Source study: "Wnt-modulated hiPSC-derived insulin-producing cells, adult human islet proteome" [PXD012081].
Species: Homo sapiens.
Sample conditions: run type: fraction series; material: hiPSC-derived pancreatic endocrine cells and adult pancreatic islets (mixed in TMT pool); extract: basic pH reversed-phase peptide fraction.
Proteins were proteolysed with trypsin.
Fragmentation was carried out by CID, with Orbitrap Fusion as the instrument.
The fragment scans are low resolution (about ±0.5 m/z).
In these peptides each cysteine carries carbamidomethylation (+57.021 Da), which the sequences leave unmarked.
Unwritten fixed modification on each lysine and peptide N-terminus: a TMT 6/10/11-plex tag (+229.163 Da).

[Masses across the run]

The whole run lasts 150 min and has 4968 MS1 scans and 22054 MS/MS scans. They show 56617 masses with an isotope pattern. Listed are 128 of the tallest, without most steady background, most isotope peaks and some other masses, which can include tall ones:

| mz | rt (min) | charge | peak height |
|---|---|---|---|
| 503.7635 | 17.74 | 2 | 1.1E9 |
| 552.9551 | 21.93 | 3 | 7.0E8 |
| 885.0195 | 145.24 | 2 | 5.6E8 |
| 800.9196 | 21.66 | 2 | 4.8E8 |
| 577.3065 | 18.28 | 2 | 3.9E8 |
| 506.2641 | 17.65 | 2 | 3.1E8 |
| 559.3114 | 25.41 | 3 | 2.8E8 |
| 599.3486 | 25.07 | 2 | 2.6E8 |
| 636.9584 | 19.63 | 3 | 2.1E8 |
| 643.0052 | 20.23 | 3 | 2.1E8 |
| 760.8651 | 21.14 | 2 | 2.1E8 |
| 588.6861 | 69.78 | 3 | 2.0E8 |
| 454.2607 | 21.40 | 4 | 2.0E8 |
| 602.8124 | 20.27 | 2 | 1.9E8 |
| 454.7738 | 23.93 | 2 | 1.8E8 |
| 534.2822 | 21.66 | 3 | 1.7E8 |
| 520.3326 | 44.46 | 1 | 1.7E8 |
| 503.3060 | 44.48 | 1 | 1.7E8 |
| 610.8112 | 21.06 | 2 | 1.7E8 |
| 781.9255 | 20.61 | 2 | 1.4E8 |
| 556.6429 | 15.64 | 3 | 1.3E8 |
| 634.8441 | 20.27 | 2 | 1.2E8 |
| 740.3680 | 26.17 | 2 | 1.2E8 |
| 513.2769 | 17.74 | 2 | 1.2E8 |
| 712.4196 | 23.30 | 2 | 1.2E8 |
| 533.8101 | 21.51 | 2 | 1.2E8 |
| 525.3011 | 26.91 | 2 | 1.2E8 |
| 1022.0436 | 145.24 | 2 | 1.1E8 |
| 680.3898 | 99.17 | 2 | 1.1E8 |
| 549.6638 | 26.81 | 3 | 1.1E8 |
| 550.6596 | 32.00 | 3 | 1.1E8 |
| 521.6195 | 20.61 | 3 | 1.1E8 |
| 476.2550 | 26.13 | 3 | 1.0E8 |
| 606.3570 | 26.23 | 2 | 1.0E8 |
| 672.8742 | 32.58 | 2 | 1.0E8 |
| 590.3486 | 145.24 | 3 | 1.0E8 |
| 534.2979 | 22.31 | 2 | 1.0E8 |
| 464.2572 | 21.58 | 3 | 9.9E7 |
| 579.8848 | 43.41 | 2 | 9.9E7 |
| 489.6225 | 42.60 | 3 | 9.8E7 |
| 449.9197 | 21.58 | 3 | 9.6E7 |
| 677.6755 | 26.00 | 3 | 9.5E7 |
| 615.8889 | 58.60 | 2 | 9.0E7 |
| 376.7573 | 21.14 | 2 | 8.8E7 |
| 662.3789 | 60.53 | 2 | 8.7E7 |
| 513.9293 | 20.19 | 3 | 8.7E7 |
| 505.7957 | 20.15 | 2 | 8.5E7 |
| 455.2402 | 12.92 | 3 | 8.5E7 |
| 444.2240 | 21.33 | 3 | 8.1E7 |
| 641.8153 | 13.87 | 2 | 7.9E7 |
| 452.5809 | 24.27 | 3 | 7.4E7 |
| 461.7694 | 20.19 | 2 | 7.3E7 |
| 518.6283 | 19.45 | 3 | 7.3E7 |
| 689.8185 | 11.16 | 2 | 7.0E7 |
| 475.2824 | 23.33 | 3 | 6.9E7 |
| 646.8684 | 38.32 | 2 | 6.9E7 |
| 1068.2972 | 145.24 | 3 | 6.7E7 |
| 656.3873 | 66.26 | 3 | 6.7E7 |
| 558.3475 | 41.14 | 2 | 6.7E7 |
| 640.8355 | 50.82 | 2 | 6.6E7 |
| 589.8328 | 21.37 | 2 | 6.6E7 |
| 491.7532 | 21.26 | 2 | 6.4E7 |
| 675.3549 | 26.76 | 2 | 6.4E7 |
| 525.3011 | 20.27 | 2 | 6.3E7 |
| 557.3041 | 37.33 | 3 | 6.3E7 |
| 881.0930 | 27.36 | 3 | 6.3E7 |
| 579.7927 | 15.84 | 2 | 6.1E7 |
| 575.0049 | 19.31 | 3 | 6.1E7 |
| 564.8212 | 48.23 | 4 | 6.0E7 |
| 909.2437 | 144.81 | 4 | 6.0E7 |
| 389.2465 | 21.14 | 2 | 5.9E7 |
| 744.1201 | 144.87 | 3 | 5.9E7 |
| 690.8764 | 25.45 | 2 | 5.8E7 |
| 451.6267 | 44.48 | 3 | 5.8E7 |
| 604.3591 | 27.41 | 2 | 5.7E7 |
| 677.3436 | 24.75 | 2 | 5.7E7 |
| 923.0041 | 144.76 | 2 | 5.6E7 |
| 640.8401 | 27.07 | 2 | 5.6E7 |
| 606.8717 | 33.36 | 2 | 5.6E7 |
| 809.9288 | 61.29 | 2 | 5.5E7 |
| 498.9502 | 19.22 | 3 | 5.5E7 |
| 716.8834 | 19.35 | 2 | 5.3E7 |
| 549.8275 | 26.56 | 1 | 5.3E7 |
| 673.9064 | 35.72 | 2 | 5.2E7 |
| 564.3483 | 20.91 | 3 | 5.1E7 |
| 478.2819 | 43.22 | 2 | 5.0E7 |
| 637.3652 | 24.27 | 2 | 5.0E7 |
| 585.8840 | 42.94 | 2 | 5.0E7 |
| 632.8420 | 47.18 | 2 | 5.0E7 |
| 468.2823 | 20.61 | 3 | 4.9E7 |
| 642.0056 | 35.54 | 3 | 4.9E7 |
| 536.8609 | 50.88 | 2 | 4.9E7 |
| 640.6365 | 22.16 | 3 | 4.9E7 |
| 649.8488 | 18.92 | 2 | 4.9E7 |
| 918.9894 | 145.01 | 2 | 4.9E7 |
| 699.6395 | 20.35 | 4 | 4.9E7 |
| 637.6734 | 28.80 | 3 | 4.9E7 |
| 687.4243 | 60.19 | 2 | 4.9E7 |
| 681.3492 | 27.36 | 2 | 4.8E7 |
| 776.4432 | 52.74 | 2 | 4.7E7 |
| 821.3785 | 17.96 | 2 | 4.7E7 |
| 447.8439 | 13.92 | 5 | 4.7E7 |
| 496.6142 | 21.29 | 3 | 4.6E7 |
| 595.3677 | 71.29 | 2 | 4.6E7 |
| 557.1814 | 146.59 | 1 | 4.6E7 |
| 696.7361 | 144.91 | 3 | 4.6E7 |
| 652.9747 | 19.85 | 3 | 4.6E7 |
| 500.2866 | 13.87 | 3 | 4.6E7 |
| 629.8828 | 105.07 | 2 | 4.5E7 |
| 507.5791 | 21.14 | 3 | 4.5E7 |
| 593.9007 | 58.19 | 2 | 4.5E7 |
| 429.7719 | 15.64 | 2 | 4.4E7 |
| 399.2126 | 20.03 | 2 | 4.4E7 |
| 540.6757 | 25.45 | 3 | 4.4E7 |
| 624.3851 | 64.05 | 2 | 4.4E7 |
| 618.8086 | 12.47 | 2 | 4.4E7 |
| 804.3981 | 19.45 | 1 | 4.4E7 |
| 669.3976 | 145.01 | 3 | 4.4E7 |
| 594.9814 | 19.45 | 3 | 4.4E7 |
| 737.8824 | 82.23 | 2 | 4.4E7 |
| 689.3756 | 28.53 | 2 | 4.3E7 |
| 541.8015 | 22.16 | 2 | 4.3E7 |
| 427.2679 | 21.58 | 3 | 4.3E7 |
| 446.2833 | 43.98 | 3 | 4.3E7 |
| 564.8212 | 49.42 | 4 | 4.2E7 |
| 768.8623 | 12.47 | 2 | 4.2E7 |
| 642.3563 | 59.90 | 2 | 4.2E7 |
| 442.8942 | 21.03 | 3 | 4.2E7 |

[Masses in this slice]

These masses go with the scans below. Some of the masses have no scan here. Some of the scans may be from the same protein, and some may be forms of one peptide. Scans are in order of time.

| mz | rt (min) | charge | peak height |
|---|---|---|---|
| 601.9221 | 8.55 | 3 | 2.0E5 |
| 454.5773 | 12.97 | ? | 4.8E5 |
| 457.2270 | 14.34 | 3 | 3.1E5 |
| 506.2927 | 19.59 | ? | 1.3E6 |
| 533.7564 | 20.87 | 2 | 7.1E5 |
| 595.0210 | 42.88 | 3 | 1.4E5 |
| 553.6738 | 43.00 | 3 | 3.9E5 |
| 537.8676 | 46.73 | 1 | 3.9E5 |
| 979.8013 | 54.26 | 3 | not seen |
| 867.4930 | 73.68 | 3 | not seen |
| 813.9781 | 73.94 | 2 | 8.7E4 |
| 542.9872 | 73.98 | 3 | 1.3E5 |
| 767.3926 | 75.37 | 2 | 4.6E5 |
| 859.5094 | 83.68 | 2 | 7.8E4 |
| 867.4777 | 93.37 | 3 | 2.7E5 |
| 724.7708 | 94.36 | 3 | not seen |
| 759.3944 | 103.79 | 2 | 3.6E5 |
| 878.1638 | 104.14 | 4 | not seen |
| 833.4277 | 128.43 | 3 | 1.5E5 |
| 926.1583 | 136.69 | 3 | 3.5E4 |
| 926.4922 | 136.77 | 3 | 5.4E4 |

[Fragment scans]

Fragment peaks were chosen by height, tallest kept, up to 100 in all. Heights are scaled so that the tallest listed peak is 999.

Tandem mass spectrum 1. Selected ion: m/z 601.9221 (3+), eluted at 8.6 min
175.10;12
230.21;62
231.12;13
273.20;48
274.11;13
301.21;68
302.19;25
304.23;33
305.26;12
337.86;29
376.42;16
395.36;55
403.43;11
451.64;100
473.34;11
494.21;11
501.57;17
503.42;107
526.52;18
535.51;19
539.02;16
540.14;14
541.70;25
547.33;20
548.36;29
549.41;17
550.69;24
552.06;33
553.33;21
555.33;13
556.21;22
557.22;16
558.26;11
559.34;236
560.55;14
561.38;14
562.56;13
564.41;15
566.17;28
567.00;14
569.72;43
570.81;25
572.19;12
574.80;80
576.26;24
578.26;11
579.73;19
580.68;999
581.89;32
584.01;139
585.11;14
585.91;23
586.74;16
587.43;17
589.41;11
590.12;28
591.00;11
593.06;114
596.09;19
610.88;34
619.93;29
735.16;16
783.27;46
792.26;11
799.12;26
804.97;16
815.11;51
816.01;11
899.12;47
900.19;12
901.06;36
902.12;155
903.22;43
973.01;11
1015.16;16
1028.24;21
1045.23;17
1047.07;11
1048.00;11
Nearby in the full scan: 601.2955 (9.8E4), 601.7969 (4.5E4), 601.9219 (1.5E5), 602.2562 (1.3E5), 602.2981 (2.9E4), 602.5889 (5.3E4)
Fragment ions: 337.86 y5++, 395.36 y6++ +D, 503.42 y8++ +TD, 799.12 b4
Plausible peptides: {"CM[Oxidation]M[Oxidation]DTDDEVRDR": 0.90}
Source protein: Coatomer subunit gamma-2 (COPG2, Q9UBF2)

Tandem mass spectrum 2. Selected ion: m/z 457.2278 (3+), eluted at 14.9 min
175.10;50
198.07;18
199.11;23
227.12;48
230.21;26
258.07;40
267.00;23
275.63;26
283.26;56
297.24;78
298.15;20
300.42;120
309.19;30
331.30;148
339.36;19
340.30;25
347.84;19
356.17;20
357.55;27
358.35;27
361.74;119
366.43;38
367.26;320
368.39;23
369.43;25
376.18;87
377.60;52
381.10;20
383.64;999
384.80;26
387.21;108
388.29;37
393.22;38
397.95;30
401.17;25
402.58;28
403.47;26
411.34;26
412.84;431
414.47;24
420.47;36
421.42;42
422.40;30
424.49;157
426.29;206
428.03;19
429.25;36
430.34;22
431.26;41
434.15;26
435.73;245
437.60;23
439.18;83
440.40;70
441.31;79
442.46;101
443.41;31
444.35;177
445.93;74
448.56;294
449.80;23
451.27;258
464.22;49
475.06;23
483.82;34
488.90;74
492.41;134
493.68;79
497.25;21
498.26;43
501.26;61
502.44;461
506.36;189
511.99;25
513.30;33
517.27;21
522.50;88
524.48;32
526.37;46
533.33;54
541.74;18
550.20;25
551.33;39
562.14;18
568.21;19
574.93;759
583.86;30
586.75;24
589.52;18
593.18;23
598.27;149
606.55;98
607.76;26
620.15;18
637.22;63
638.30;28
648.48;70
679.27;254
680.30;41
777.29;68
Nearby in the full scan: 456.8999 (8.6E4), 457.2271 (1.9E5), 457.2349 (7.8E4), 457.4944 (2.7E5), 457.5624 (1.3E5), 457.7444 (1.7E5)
Fragment ions: 175.10 y1 +R, 387.21 y3 +PD, 501.26 y4 +N, 777.29 y6 +EF, 502.44 y8++ +PE, 367.26 b1 +H, 464.22 b2 +P, 361.74 b4++ +EE, 492.41 b6++ +FN, 598.27 b8++ +PD, 426.29 b5-H2O++, 451.27 precursor-H2O+++, 368.39 b1 13C, 388.29 y3 13C
Plausible peptides: {"HPEEFNPDR": 0.98}
Source protein: Cytochrome P450 2S1 (CYP2S1, Q96SQ9)

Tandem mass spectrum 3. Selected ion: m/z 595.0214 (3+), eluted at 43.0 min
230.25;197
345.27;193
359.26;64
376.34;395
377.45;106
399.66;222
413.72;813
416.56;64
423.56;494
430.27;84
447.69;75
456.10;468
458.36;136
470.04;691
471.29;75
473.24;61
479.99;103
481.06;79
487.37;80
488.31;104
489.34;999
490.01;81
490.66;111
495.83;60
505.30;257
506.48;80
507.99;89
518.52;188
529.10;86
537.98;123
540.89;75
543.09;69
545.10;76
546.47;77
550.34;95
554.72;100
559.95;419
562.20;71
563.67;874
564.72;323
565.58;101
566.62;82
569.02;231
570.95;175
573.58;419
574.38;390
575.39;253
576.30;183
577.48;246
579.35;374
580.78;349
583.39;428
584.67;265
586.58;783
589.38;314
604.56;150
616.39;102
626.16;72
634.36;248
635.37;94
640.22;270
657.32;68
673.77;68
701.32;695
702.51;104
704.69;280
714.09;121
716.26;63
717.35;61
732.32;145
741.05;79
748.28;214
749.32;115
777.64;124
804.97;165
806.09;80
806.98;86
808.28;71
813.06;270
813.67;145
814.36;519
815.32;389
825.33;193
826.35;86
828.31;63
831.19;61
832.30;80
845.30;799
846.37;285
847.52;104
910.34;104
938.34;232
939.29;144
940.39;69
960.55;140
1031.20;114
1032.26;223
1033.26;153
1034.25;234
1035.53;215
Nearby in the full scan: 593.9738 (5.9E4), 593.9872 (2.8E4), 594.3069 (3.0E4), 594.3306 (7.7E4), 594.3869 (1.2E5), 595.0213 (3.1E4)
Fragment ions: 376.34 y1 +K, 505.30 y2 +E, 634.36 y3 +E, 748.28 y4 +N, 845.30 y5 +P, 423.56 y5++, 479.99 y6++ +L, 487.37 b2 +RT, 413.72 b5++ +LPQ, 470.04 b6++ +L, 1035.53 b7 +P, 518.52 b7++, 704.69 b10++ +NEE, 359.26 y1-NH3, 488.31 y2-NH3, 616.39 y3-H2O, 589.38 precursor-H2O+++, 377.45 y1 13C, 506.48 y2 13C, 635.37 y3 13C, 749.32 y4 13C, 846.37 y5 13C
Plausible peptides: {"RTLPQLPNEEK": 0.99}
Source protein: Centrosomal protein of 170 kDa (CEP170, Q5SW79)

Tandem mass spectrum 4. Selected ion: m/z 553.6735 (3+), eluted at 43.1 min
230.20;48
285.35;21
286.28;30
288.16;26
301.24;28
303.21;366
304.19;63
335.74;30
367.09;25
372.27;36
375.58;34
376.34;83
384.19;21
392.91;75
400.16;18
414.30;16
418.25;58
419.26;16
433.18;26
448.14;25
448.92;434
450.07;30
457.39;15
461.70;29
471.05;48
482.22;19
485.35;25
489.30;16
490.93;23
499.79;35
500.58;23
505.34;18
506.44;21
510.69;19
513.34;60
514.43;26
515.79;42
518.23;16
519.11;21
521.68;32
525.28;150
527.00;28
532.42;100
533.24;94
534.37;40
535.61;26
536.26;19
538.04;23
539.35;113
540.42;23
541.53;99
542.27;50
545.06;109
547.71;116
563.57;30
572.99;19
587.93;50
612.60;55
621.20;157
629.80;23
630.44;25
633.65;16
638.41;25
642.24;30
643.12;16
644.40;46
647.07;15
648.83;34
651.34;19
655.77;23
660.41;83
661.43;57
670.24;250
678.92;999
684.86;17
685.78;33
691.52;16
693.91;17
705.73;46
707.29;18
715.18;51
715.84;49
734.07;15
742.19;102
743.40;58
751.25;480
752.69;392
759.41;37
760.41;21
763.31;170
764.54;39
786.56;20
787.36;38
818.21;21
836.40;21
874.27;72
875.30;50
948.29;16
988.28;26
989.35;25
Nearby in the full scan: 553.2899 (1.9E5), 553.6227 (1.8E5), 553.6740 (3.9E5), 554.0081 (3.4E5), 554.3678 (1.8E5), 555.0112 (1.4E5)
Fragment ions: 376.34 y1 +K, 539.35 y2 +Y, 448.92 y3++ +K, 301.24 b1 +A, 372.27 b2 +A, 485.35 b3 +I, 763.31 b5 +YD, 547.71 precursor-H2O+++, 540.42 y2 13C
Plausible peptides: {"AAIYDKYK": 0.90}
Source protein: Large ribosomal subunit protein bL28m (MRPL28, Q13084)

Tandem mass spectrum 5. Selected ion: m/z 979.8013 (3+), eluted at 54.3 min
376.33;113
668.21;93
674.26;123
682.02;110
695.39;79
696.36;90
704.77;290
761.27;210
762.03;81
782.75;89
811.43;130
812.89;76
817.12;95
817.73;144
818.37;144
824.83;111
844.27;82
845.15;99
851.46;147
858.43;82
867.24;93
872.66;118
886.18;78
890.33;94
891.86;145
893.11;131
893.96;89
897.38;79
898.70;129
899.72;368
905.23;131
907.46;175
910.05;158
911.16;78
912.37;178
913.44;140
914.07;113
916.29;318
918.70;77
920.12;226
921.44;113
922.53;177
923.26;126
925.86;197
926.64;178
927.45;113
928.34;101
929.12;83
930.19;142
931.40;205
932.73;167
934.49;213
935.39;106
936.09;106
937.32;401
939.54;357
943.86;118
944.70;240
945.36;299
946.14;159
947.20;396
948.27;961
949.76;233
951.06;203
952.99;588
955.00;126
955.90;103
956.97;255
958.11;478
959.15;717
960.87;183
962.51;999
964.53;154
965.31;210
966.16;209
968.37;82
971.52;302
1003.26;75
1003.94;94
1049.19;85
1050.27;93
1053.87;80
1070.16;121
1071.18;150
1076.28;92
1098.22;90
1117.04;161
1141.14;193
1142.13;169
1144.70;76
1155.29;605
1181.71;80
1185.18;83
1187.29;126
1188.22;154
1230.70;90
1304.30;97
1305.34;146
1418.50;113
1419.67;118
Fragment ions: none
Plausible peptides: no reliable match

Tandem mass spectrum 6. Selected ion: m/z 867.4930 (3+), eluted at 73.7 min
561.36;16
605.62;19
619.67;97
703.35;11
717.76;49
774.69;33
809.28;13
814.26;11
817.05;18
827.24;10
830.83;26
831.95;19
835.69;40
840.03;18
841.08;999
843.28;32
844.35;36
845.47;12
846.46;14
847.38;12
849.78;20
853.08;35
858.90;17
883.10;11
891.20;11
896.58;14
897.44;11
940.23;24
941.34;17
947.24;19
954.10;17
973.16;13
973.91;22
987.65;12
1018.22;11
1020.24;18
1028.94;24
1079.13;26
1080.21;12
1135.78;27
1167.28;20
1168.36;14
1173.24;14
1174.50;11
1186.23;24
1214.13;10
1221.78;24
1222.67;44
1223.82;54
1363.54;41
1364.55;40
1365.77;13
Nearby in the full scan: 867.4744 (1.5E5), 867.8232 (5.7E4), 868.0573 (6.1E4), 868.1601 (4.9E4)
Fragment ions: 940.23 y12, 1363.54 y17, 1079.13 y22++, 1135.78 y23++ +L, 619.67 b7++, 830.83 b12++, 941.34 y12 13C, 1364.55 y17 13C
Plausible peptides: {"TLTYTAKPVGGIGGGGGPPTGAGR": 0.99}
Source protein: Zinc finger and BTB domain-containing protein 4 (ZBTB4, Q9P1Z0)

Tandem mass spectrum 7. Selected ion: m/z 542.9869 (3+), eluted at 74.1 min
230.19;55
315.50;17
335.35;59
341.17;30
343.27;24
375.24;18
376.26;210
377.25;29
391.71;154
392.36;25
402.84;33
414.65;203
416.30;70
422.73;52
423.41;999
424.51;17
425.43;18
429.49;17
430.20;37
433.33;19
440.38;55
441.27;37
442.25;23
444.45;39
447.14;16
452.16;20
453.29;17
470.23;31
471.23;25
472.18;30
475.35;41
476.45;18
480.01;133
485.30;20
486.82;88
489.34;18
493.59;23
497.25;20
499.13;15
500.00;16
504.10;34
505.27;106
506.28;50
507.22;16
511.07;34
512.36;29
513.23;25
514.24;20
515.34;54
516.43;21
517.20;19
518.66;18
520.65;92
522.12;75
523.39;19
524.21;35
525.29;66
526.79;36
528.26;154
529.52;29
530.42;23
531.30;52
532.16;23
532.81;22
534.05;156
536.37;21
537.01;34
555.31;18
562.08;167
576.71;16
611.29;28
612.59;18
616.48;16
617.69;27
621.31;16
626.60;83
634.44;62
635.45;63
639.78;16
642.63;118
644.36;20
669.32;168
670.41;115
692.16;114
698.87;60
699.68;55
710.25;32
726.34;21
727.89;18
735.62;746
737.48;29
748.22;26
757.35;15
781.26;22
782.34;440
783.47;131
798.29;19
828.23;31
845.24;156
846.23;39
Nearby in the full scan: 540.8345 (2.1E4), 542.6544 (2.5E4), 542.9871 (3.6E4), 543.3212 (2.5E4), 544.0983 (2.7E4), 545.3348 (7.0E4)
Against scan 3, this peptide measures about 156.10 Da lighter. Shared peaks include scan 3's y1, y2, y3, y5, y5++ and y6++. Shifted by that mass, divided by the ion's charge: that scan's b6++ to 391.71 (b5++ here), b10++ to 626.60 (b9++ here).
Fragment ions: 376.26 y1 +K, 505.27 y2 +E, 634.44 y3 +E, 845.24 y5 +PN, 423.41 y5++, 480.01 y6++ +L, 669.32 b4, 782.34 b5 +L, 391.71 b5++, 562.08 b8++ +PNE, 626.60 b9++ +E, 416.30 a2, 377.25 y1 13C, 783.47 b5 13C, 846.23 y5 13C
Plausible peptides: {"TLPQLPNEEK": 0.99}
Source protein: Centrosomal protein of 170 kDa (CEP170, Q5SW79)

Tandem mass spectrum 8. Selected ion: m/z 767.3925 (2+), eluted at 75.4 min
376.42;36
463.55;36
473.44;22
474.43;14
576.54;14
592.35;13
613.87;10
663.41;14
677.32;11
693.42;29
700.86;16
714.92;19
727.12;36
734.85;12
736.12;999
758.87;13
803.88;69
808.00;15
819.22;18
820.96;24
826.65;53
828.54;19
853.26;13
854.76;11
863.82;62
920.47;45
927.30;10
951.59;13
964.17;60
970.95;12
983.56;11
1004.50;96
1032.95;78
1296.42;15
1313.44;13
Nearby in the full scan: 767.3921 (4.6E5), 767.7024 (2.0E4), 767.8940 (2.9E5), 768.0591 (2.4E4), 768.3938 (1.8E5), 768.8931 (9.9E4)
Fragment ions: 826.65 b5
Plausible peptides: {"SQFAYCM[Oxidation]LIR": 0.90}
Source protein: Coatomer subunit gamma-2 (COPG2, Q9UBF2)

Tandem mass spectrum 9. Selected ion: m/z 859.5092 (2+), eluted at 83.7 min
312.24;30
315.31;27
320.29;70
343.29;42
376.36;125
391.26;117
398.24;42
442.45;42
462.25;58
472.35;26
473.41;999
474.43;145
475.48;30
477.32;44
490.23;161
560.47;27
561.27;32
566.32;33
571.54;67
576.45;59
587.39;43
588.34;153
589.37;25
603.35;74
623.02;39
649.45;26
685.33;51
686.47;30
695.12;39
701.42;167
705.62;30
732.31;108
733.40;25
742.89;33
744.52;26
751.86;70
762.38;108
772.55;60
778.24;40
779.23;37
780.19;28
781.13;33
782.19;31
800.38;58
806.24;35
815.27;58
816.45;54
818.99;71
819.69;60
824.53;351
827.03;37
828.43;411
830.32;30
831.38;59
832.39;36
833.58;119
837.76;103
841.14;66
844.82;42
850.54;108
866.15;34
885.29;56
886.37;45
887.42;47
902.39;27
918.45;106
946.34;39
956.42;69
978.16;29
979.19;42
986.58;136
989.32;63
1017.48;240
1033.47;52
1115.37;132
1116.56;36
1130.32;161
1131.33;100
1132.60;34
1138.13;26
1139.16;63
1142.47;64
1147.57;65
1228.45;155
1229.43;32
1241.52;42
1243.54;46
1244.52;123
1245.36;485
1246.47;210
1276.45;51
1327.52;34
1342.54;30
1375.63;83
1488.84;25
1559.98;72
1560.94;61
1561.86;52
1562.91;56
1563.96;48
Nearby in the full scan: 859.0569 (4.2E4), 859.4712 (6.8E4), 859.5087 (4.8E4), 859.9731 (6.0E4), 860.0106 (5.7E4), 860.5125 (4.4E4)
Fragment ions: 376.36 y1 +K, 477.32 y2 +T, 576.45 y3 +V, 705.62 y4 +E, 762.38 y5 +G, 833.58 y6 +A, 473.41 y7++ +L, 1033.47 y8 +S, 1147.57 y9 +N, 1375.63 y11 +VE, 343.29 b1 +I, 442.45 b2 +V, 571.54 b3 +E, 685.33 b4 +N, 772.55 b5 +S, 956.42 b7 +LA, 315.31 a1, 850.54 precursor-H2O++, 686.47 b4 13C
Plausible peptides: {"IVENSLAGEVTK": 0.99}
Source protein: Dehydrogenase/reductase SDR family member 7 (DHRS7, Q9Y394)

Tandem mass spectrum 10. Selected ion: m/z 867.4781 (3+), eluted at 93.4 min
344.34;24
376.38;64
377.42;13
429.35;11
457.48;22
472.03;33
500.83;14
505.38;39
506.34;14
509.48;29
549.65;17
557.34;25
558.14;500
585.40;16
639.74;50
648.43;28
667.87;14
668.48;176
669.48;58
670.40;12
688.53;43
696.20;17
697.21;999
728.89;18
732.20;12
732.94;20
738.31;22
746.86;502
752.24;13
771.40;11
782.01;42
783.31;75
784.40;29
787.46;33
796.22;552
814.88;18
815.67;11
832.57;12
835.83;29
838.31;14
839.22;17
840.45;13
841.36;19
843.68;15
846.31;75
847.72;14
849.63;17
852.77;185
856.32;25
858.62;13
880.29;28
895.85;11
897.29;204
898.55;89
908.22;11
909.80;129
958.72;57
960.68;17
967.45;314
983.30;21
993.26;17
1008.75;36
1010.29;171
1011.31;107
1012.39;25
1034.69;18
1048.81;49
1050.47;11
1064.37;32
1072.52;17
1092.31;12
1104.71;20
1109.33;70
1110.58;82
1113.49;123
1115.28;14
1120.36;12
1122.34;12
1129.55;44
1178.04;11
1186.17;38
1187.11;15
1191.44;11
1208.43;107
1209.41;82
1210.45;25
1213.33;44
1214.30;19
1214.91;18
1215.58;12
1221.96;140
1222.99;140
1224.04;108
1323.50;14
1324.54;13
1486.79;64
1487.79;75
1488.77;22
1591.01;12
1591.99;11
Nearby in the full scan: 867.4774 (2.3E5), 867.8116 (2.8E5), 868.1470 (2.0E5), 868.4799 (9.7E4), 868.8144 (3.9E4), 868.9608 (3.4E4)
Fragment ions: 505.38 y2 +EK, 668.48 y3 +Y, 783.31 y4 +D, 897.29 y5 +N, 1010.29 y6 +I, 1109.33 y7 +V, 1208.43 y8 +V, 1486.79 y10 +YD, 1008.75 y13++ +KGD, 558.14 b6++, 697.21 b8++ +YD, 746.86 b9++ +V, 796.22 b10++ +V, 852.77 b11++ +I, 909.80 b12++ +N, 967.45 b13++ +D, 1113.49 b15++ +YE, 880.29 y5-NH3, 557.34 a3, 506.34 y2 13C, 669.48 y3 13C, 784.40 y4 13C, 1011.31 y6 13C, 1209.41 y8 13C, 1487.79 y10 13C
Plausible peptides: {"NIQKGDYDVVINDYEK": 0.99}
Source protein: Exocyst complex component 2 (EXOC2, Q96KP1)

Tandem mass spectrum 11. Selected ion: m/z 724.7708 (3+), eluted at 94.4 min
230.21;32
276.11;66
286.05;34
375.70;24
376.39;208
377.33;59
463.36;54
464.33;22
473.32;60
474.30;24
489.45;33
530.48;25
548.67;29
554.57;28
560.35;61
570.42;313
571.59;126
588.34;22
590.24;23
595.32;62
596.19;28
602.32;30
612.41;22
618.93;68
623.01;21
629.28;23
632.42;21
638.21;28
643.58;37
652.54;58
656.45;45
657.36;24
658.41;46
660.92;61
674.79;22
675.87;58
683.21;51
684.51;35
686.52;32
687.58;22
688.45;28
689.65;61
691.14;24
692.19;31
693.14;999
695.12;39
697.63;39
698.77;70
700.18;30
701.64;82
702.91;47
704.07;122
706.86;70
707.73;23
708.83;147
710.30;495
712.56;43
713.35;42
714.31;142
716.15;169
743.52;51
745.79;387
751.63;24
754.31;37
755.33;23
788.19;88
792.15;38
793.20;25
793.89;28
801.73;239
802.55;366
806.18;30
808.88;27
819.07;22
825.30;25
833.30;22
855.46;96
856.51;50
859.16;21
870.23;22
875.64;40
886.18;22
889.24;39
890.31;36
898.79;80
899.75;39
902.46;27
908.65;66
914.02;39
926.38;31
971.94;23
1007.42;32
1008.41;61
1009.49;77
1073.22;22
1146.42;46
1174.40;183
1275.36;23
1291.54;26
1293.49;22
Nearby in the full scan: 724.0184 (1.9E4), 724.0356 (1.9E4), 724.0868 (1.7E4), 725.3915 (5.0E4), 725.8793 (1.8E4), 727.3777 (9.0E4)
Fragment ions: 376.39 y1 +K, 473.32 y2 +P, 570.42 y3 +P, 898.79 y12++, 710.30 b8++, 745.79 b9++ +A, 801.73 b10++ +I, 474.30 y2 13C, 571.59 y3 13C
Plausible peptides: {"FVLKNENDAIPPK": 0.99}
Source protein: Afadin (AFDN, P55196)

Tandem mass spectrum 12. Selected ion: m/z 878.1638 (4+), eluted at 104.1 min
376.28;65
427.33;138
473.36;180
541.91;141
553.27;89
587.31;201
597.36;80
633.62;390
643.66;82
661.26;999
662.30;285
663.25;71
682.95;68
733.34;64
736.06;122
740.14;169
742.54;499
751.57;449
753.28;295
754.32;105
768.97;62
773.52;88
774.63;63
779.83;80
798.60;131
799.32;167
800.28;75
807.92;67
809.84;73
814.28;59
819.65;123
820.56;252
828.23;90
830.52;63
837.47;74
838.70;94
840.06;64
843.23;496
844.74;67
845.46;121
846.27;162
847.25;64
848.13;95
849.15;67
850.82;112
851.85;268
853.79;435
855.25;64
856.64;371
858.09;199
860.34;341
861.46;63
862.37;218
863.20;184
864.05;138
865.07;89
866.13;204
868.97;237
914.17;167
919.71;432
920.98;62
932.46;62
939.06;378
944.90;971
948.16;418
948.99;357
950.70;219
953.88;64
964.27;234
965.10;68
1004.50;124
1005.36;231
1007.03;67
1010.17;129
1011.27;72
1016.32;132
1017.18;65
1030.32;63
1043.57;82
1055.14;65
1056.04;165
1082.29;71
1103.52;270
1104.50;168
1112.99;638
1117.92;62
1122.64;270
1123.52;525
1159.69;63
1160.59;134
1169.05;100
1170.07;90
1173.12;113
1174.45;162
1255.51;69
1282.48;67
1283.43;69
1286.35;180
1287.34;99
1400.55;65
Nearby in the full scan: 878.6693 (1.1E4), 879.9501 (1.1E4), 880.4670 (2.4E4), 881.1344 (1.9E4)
Fragment ions: 661.26 y5, 553.27 y7++ +SK, 633.62 y8++ +C, 682.95 y9++ +V, 740.14 y10++ +N, 948.16 y13++ +EQC, 1005.36 y14++ +L, 1112.99 y16++ +NT, 1169.05 y17++ +I, 753.28 b4, 1400.55 b9, 751.57 b10++ +T, 1016.32 y22+++ or b14++, 662.30 y5 13C, 754.32 b4 13C
Plausible peptides: {"AYCEPCYINTLEQCNVCSKPIM[Oxidation]ER": 0.99}
Source protein: Lipoma-preferred partner (LPP, Q93052)

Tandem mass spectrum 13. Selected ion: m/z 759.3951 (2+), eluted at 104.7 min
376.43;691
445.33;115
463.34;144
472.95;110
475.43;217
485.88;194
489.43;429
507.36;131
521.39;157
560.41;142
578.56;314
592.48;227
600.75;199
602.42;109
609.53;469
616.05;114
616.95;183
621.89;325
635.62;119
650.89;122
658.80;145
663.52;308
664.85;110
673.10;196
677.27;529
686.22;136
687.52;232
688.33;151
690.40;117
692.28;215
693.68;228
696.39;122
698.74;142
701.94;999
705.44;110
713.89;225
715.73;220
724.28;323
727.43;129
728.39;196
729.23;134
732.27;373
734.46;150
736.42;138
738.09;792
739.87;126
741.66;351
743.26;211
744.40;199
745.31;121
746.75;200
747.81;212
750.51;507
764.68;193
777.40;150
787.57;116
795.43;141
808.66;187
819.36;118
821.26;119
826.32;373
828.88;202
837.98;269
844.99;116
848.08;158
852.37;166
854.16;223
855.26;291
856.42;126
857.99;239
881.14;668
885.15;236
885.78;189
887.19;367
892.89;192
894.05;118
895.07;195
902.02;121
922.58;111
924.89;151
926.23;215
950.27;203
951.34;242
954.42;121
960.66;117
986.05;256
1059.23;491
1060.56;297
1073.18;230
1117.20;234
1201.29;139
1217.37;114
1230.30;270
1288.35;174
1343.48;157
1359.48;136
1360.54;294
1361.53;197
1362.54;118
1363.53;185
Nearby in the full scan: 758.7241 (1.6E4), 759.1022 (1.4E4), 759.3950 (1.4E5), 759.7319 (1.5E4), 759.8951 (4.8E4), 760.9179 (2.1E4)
Fragment ions: 692.28 y5, 855.26 y6 +Y, 926.23 y7 +A, 1201.29 y9 +QF, 826.32 b5, 1343.48 b9, 750.51 precursor-H2O++, 856.42 y6 13C
Plausible peptides: {"SQFAYCMLIR": 0.90}
Source protein: Coatomer subunit gamma-2 (COPG2, Q9UBF2)

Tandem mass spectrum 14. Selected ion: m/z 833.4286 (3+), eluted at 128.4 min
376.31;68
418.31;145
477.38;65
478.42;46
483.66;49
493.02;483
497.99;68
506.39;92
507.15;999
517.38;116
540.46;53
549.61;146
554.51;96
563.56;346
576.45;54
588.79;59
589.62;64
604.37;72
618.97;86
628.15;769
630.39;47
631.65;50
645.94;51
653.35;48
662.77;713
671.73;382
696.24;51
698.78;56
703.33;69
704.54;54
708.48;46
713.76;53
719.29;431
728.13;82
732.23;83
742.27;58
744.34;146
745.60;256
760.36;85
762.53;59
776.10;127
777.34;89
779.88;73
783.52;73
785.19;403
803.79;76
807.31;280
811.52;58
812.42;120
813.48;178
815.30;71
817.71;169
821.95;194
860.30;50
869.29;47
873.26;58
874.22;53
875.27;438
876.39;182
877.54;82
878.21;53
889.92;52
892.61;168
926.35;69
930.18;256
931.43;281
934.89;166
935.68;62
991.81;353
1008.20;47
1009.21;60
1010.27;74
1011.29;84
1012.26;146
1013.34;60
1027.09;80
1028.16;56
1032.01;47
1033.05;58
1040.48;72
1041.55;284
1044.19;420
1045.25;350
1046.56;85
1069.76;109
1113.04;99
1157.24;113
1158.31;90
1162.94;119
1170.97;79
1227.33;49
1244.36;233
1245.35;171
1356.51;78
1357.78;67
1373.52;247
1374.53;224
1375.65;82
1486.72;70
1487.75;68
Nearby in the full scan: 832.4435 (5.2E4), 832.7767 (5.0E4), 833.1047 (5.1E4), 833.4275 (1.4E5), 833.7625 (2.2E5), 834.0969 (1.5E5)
Fragment ions: 873.26 y7, 930.18 y8 +G, 1044.19 y9 +N, 1157.24 y10 +I, 1244.36 y11 +S, 1373.52 y12 +E, 1486.72 y13 +I, 812.42 y14++ +H, 703.33 b4, 760.36 b5 +G, 875.27 b6 +D, 1012.26 b7 +H, 507.15 b7++, 563.56 b8++ +I, 628.15 b9++ +E, 671.73 b10++ +S, 728.13 b11++ +I, 785.19 b12++ +N, 813.48 b13++ +G, 934.89 b15++ +EN, 991.81 b16++ +I, 1069.76 b18++ +VG, 1162.94 b19++ +W, 742.27 b5-H2O, 732.23 a5, 744.34 y6 or y13++, 876.39 b6 13C, 1013.34 b7 13C, 1045.25 y9 13C, 1158.31 y10 13C, 1245.35 y11 13C, 1374.53 y12 13C, 1487.75 y13 13C
Plausible peptides: {"TICVGDHIESINGENIVGWR": 0.99}
Source protein: PDZ domain-containing protein GIPC2 (GIPC2, Q8TF65)

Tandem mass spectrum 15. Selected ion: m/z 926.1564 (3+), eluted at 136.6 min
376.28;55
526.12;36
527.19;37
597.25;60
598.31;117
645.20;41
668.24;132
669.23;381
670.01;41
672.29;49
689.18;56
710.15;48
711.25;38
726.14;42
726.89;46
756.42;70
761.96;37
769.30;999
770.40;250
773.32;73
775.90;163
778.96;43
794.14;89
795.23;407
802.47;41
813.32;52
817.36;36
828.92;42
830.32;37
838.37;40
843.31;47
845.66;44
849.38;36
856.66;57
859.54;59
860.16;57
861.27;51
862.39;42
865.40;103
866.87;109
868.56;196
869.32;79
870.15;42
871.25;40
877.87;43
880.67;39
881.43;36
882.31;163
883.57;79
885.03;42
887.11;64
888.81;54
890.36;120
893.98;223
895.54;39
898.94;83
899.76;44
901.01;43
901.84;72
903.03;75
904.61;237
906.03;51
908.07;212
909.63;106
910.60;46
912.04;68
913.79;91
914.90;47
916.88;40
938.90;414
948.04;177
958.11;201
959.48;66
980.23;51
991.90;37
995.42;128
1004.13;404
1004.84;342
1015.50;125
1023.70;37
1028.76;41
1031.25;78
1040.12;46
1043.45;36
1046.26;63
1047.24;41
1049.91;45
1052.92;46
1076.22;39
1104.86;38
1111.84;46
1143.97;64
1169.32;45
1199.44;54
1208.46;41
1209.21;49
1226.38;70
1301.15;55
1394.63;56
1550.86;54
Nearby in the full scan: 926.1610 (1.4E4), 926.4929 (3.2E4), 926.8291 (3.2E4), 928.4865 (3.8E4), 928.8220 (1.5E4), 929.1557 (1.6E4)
Fragment ions: 672.29 y6, 769.30 y7 +P, 882.31 y8 +L, 909.63 y20++, 645.20 b5, 773.32 b7 +GA, 830.32 b8 +G, 1015.50 b11 +GAG, 1394.63 b16, 868.56 b20++, 948.04 b22++ +SA, 1004.13 b23++ +L, 865.40 y8-NH3, 795.23 y17-H2O++, 938.90 b22-H2O++, 995.42 b23-H2O++, 775.90 y16++ or b18++, 770.40 y7 13C
Plausible peptides: {"GSTGLGAGGAGPGGPAGVDASALPPPVGFR": 0.99}
Source protein: Zinc finger and BTB domain-containing protein 4 (ZBTB4, Q9P1Z0)

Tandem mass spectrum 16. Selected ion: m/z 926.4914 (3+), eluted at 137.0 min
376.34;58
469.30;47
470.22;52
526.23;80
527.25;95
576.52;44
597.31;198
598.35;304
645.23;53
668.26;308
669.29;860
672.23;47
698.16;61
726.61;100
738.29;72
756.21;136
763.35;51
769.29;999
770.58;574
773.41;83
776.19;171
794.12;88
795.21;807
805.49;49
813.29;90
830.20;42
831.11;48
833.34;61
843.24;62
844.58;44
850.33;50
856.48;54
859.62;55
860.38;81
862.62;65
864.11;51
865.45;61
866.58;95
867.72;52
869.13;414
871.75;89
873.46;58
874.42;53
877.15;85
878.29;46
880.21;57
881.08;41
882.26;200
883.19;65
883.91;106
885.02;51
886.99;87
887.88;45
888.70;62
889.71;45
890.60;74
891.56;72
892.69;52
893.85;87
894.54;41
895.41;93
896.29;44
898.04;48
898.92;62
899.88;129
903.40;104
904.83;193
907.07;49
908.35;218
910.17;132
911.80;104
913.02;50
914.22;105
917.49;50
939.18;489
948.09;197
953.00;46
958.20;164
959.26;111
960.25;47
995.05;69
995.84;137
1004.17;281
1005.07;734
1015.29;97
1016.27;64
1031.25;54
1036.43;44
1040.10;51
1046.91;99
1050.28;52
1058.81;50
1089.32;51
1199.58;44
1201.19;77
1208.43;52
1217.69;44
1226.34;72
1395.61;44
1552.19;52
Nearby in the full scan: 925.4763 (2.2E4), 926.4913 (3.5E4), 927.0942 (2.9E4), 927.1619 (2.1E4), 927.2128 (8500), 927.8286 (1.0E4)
Fragment ions: 672.23 y6, 769.29 y7 +P, 882.26 y8 +L, 910.17 y20++, 645.23 b5, 773.41 b7 +GA, 830.20 b8 +G, 958.20 b10 +GA, 1015.29 b11 +G, 726.61 b17++, 869.13 b20++ +VDA, 948.09 b22++ +SA, 1004.17 b23++ +L, 1199.58 b27++, 795.21 y17-H2O++, 903.40 b21-H2O++, 939.18 b22-H2O++, 776.19 y16++ or b18++, 883.19 y8 13C, 959.26 b10 13C, 1016.27 b11 13C
Plausible peptides: {"GSTGLGAGGAGPGGPAGVDASALPPPVGFR via the M+1 peak": 0.90}
Source protein: Zinc finger and BTB domain-containing protein 4 (ZBTB4, Q9P1Z0)

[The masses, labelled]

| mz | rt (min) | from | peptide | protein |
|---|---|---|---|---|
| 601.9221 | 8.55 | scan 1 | CM[Oxidation]M[Oxidation]DTDDEVRDR | COPG2 |
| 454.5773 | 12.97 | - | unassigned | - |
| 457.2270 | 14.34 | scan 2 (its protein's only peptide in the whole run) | HPEEFNPDR | CYP2S1 (rests on one peptide) |
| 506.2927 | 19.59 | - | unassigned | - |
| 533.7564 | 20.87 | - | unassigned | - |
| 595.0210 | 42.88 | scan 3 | RTLPQLPNEEK | CEP170 |
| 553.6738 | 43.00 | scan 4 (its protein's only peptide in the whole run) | AAIYDKYK | MRPL28 (rests on one peptide) |
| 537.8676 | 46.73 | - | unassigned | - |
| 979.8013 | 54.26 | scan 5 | unassigned | - |
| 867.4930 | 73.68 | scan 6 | TLTYTAKPVGGIGGGGGPPTGAGR | ZBTB4 |
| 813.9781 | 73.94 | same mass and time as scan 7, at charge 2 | TLPQLPNEEK | CEP170 |
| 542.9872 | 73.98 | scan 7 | TLPQLPNEEK | CEP170 |
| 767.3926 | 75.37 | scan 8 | SQFAYCM[Oxidation]LIR | COPG2 |
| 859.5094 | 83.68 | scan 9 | IVENSLAGEVTK | DHRS7 |
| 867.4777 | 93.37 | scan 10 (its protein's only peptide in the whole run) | NIQKGDYDVVINDYEK | EXOC2 (rests on one peptide) |
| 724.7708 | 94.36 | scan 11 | FVLKNENDAIPPK | AFDN |
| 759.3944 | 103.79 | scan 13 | SQFAYCMLIR | COPG2 |
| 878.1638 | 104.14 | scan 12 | AYCEPCYINTLEQCNVCSKPIM[Oxidation]ER | LPP |
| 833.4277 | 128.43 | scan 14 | TICVGDHIESINGENIVGWR | GIPC2 |
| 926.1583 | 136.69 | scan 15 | GSTGLGAGGAGPGGPAGVDASALPPPVGFR | ZBTB4 |
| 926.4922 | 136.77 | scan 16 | GSTGLGAGGAGPGGPAGVDASALPPPVGFR via the M+1 peak | ZBTB4 |

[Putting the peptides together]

- Scans 1, 8 and 13: 2 peptides of Coatomer subunit gamma-2 (COPG2, Q9UBF2). These scans cover residues 225-234 and 516-527 of its 871 residues.
- Scans 3 and 7: 2 peptides of Centrosomal protein of 170 kDa (CEP170, Q5SW79). These scans cover residues 643-653 of its 1584 residues.
- Scans 6, 15 and 16: 2 peptides of Zinc finger and BTB domain-containing protein 4 (ZBTB4, Q9P1Z0). These scans cover residues 264-293 and 567-590 of its 1013 residues.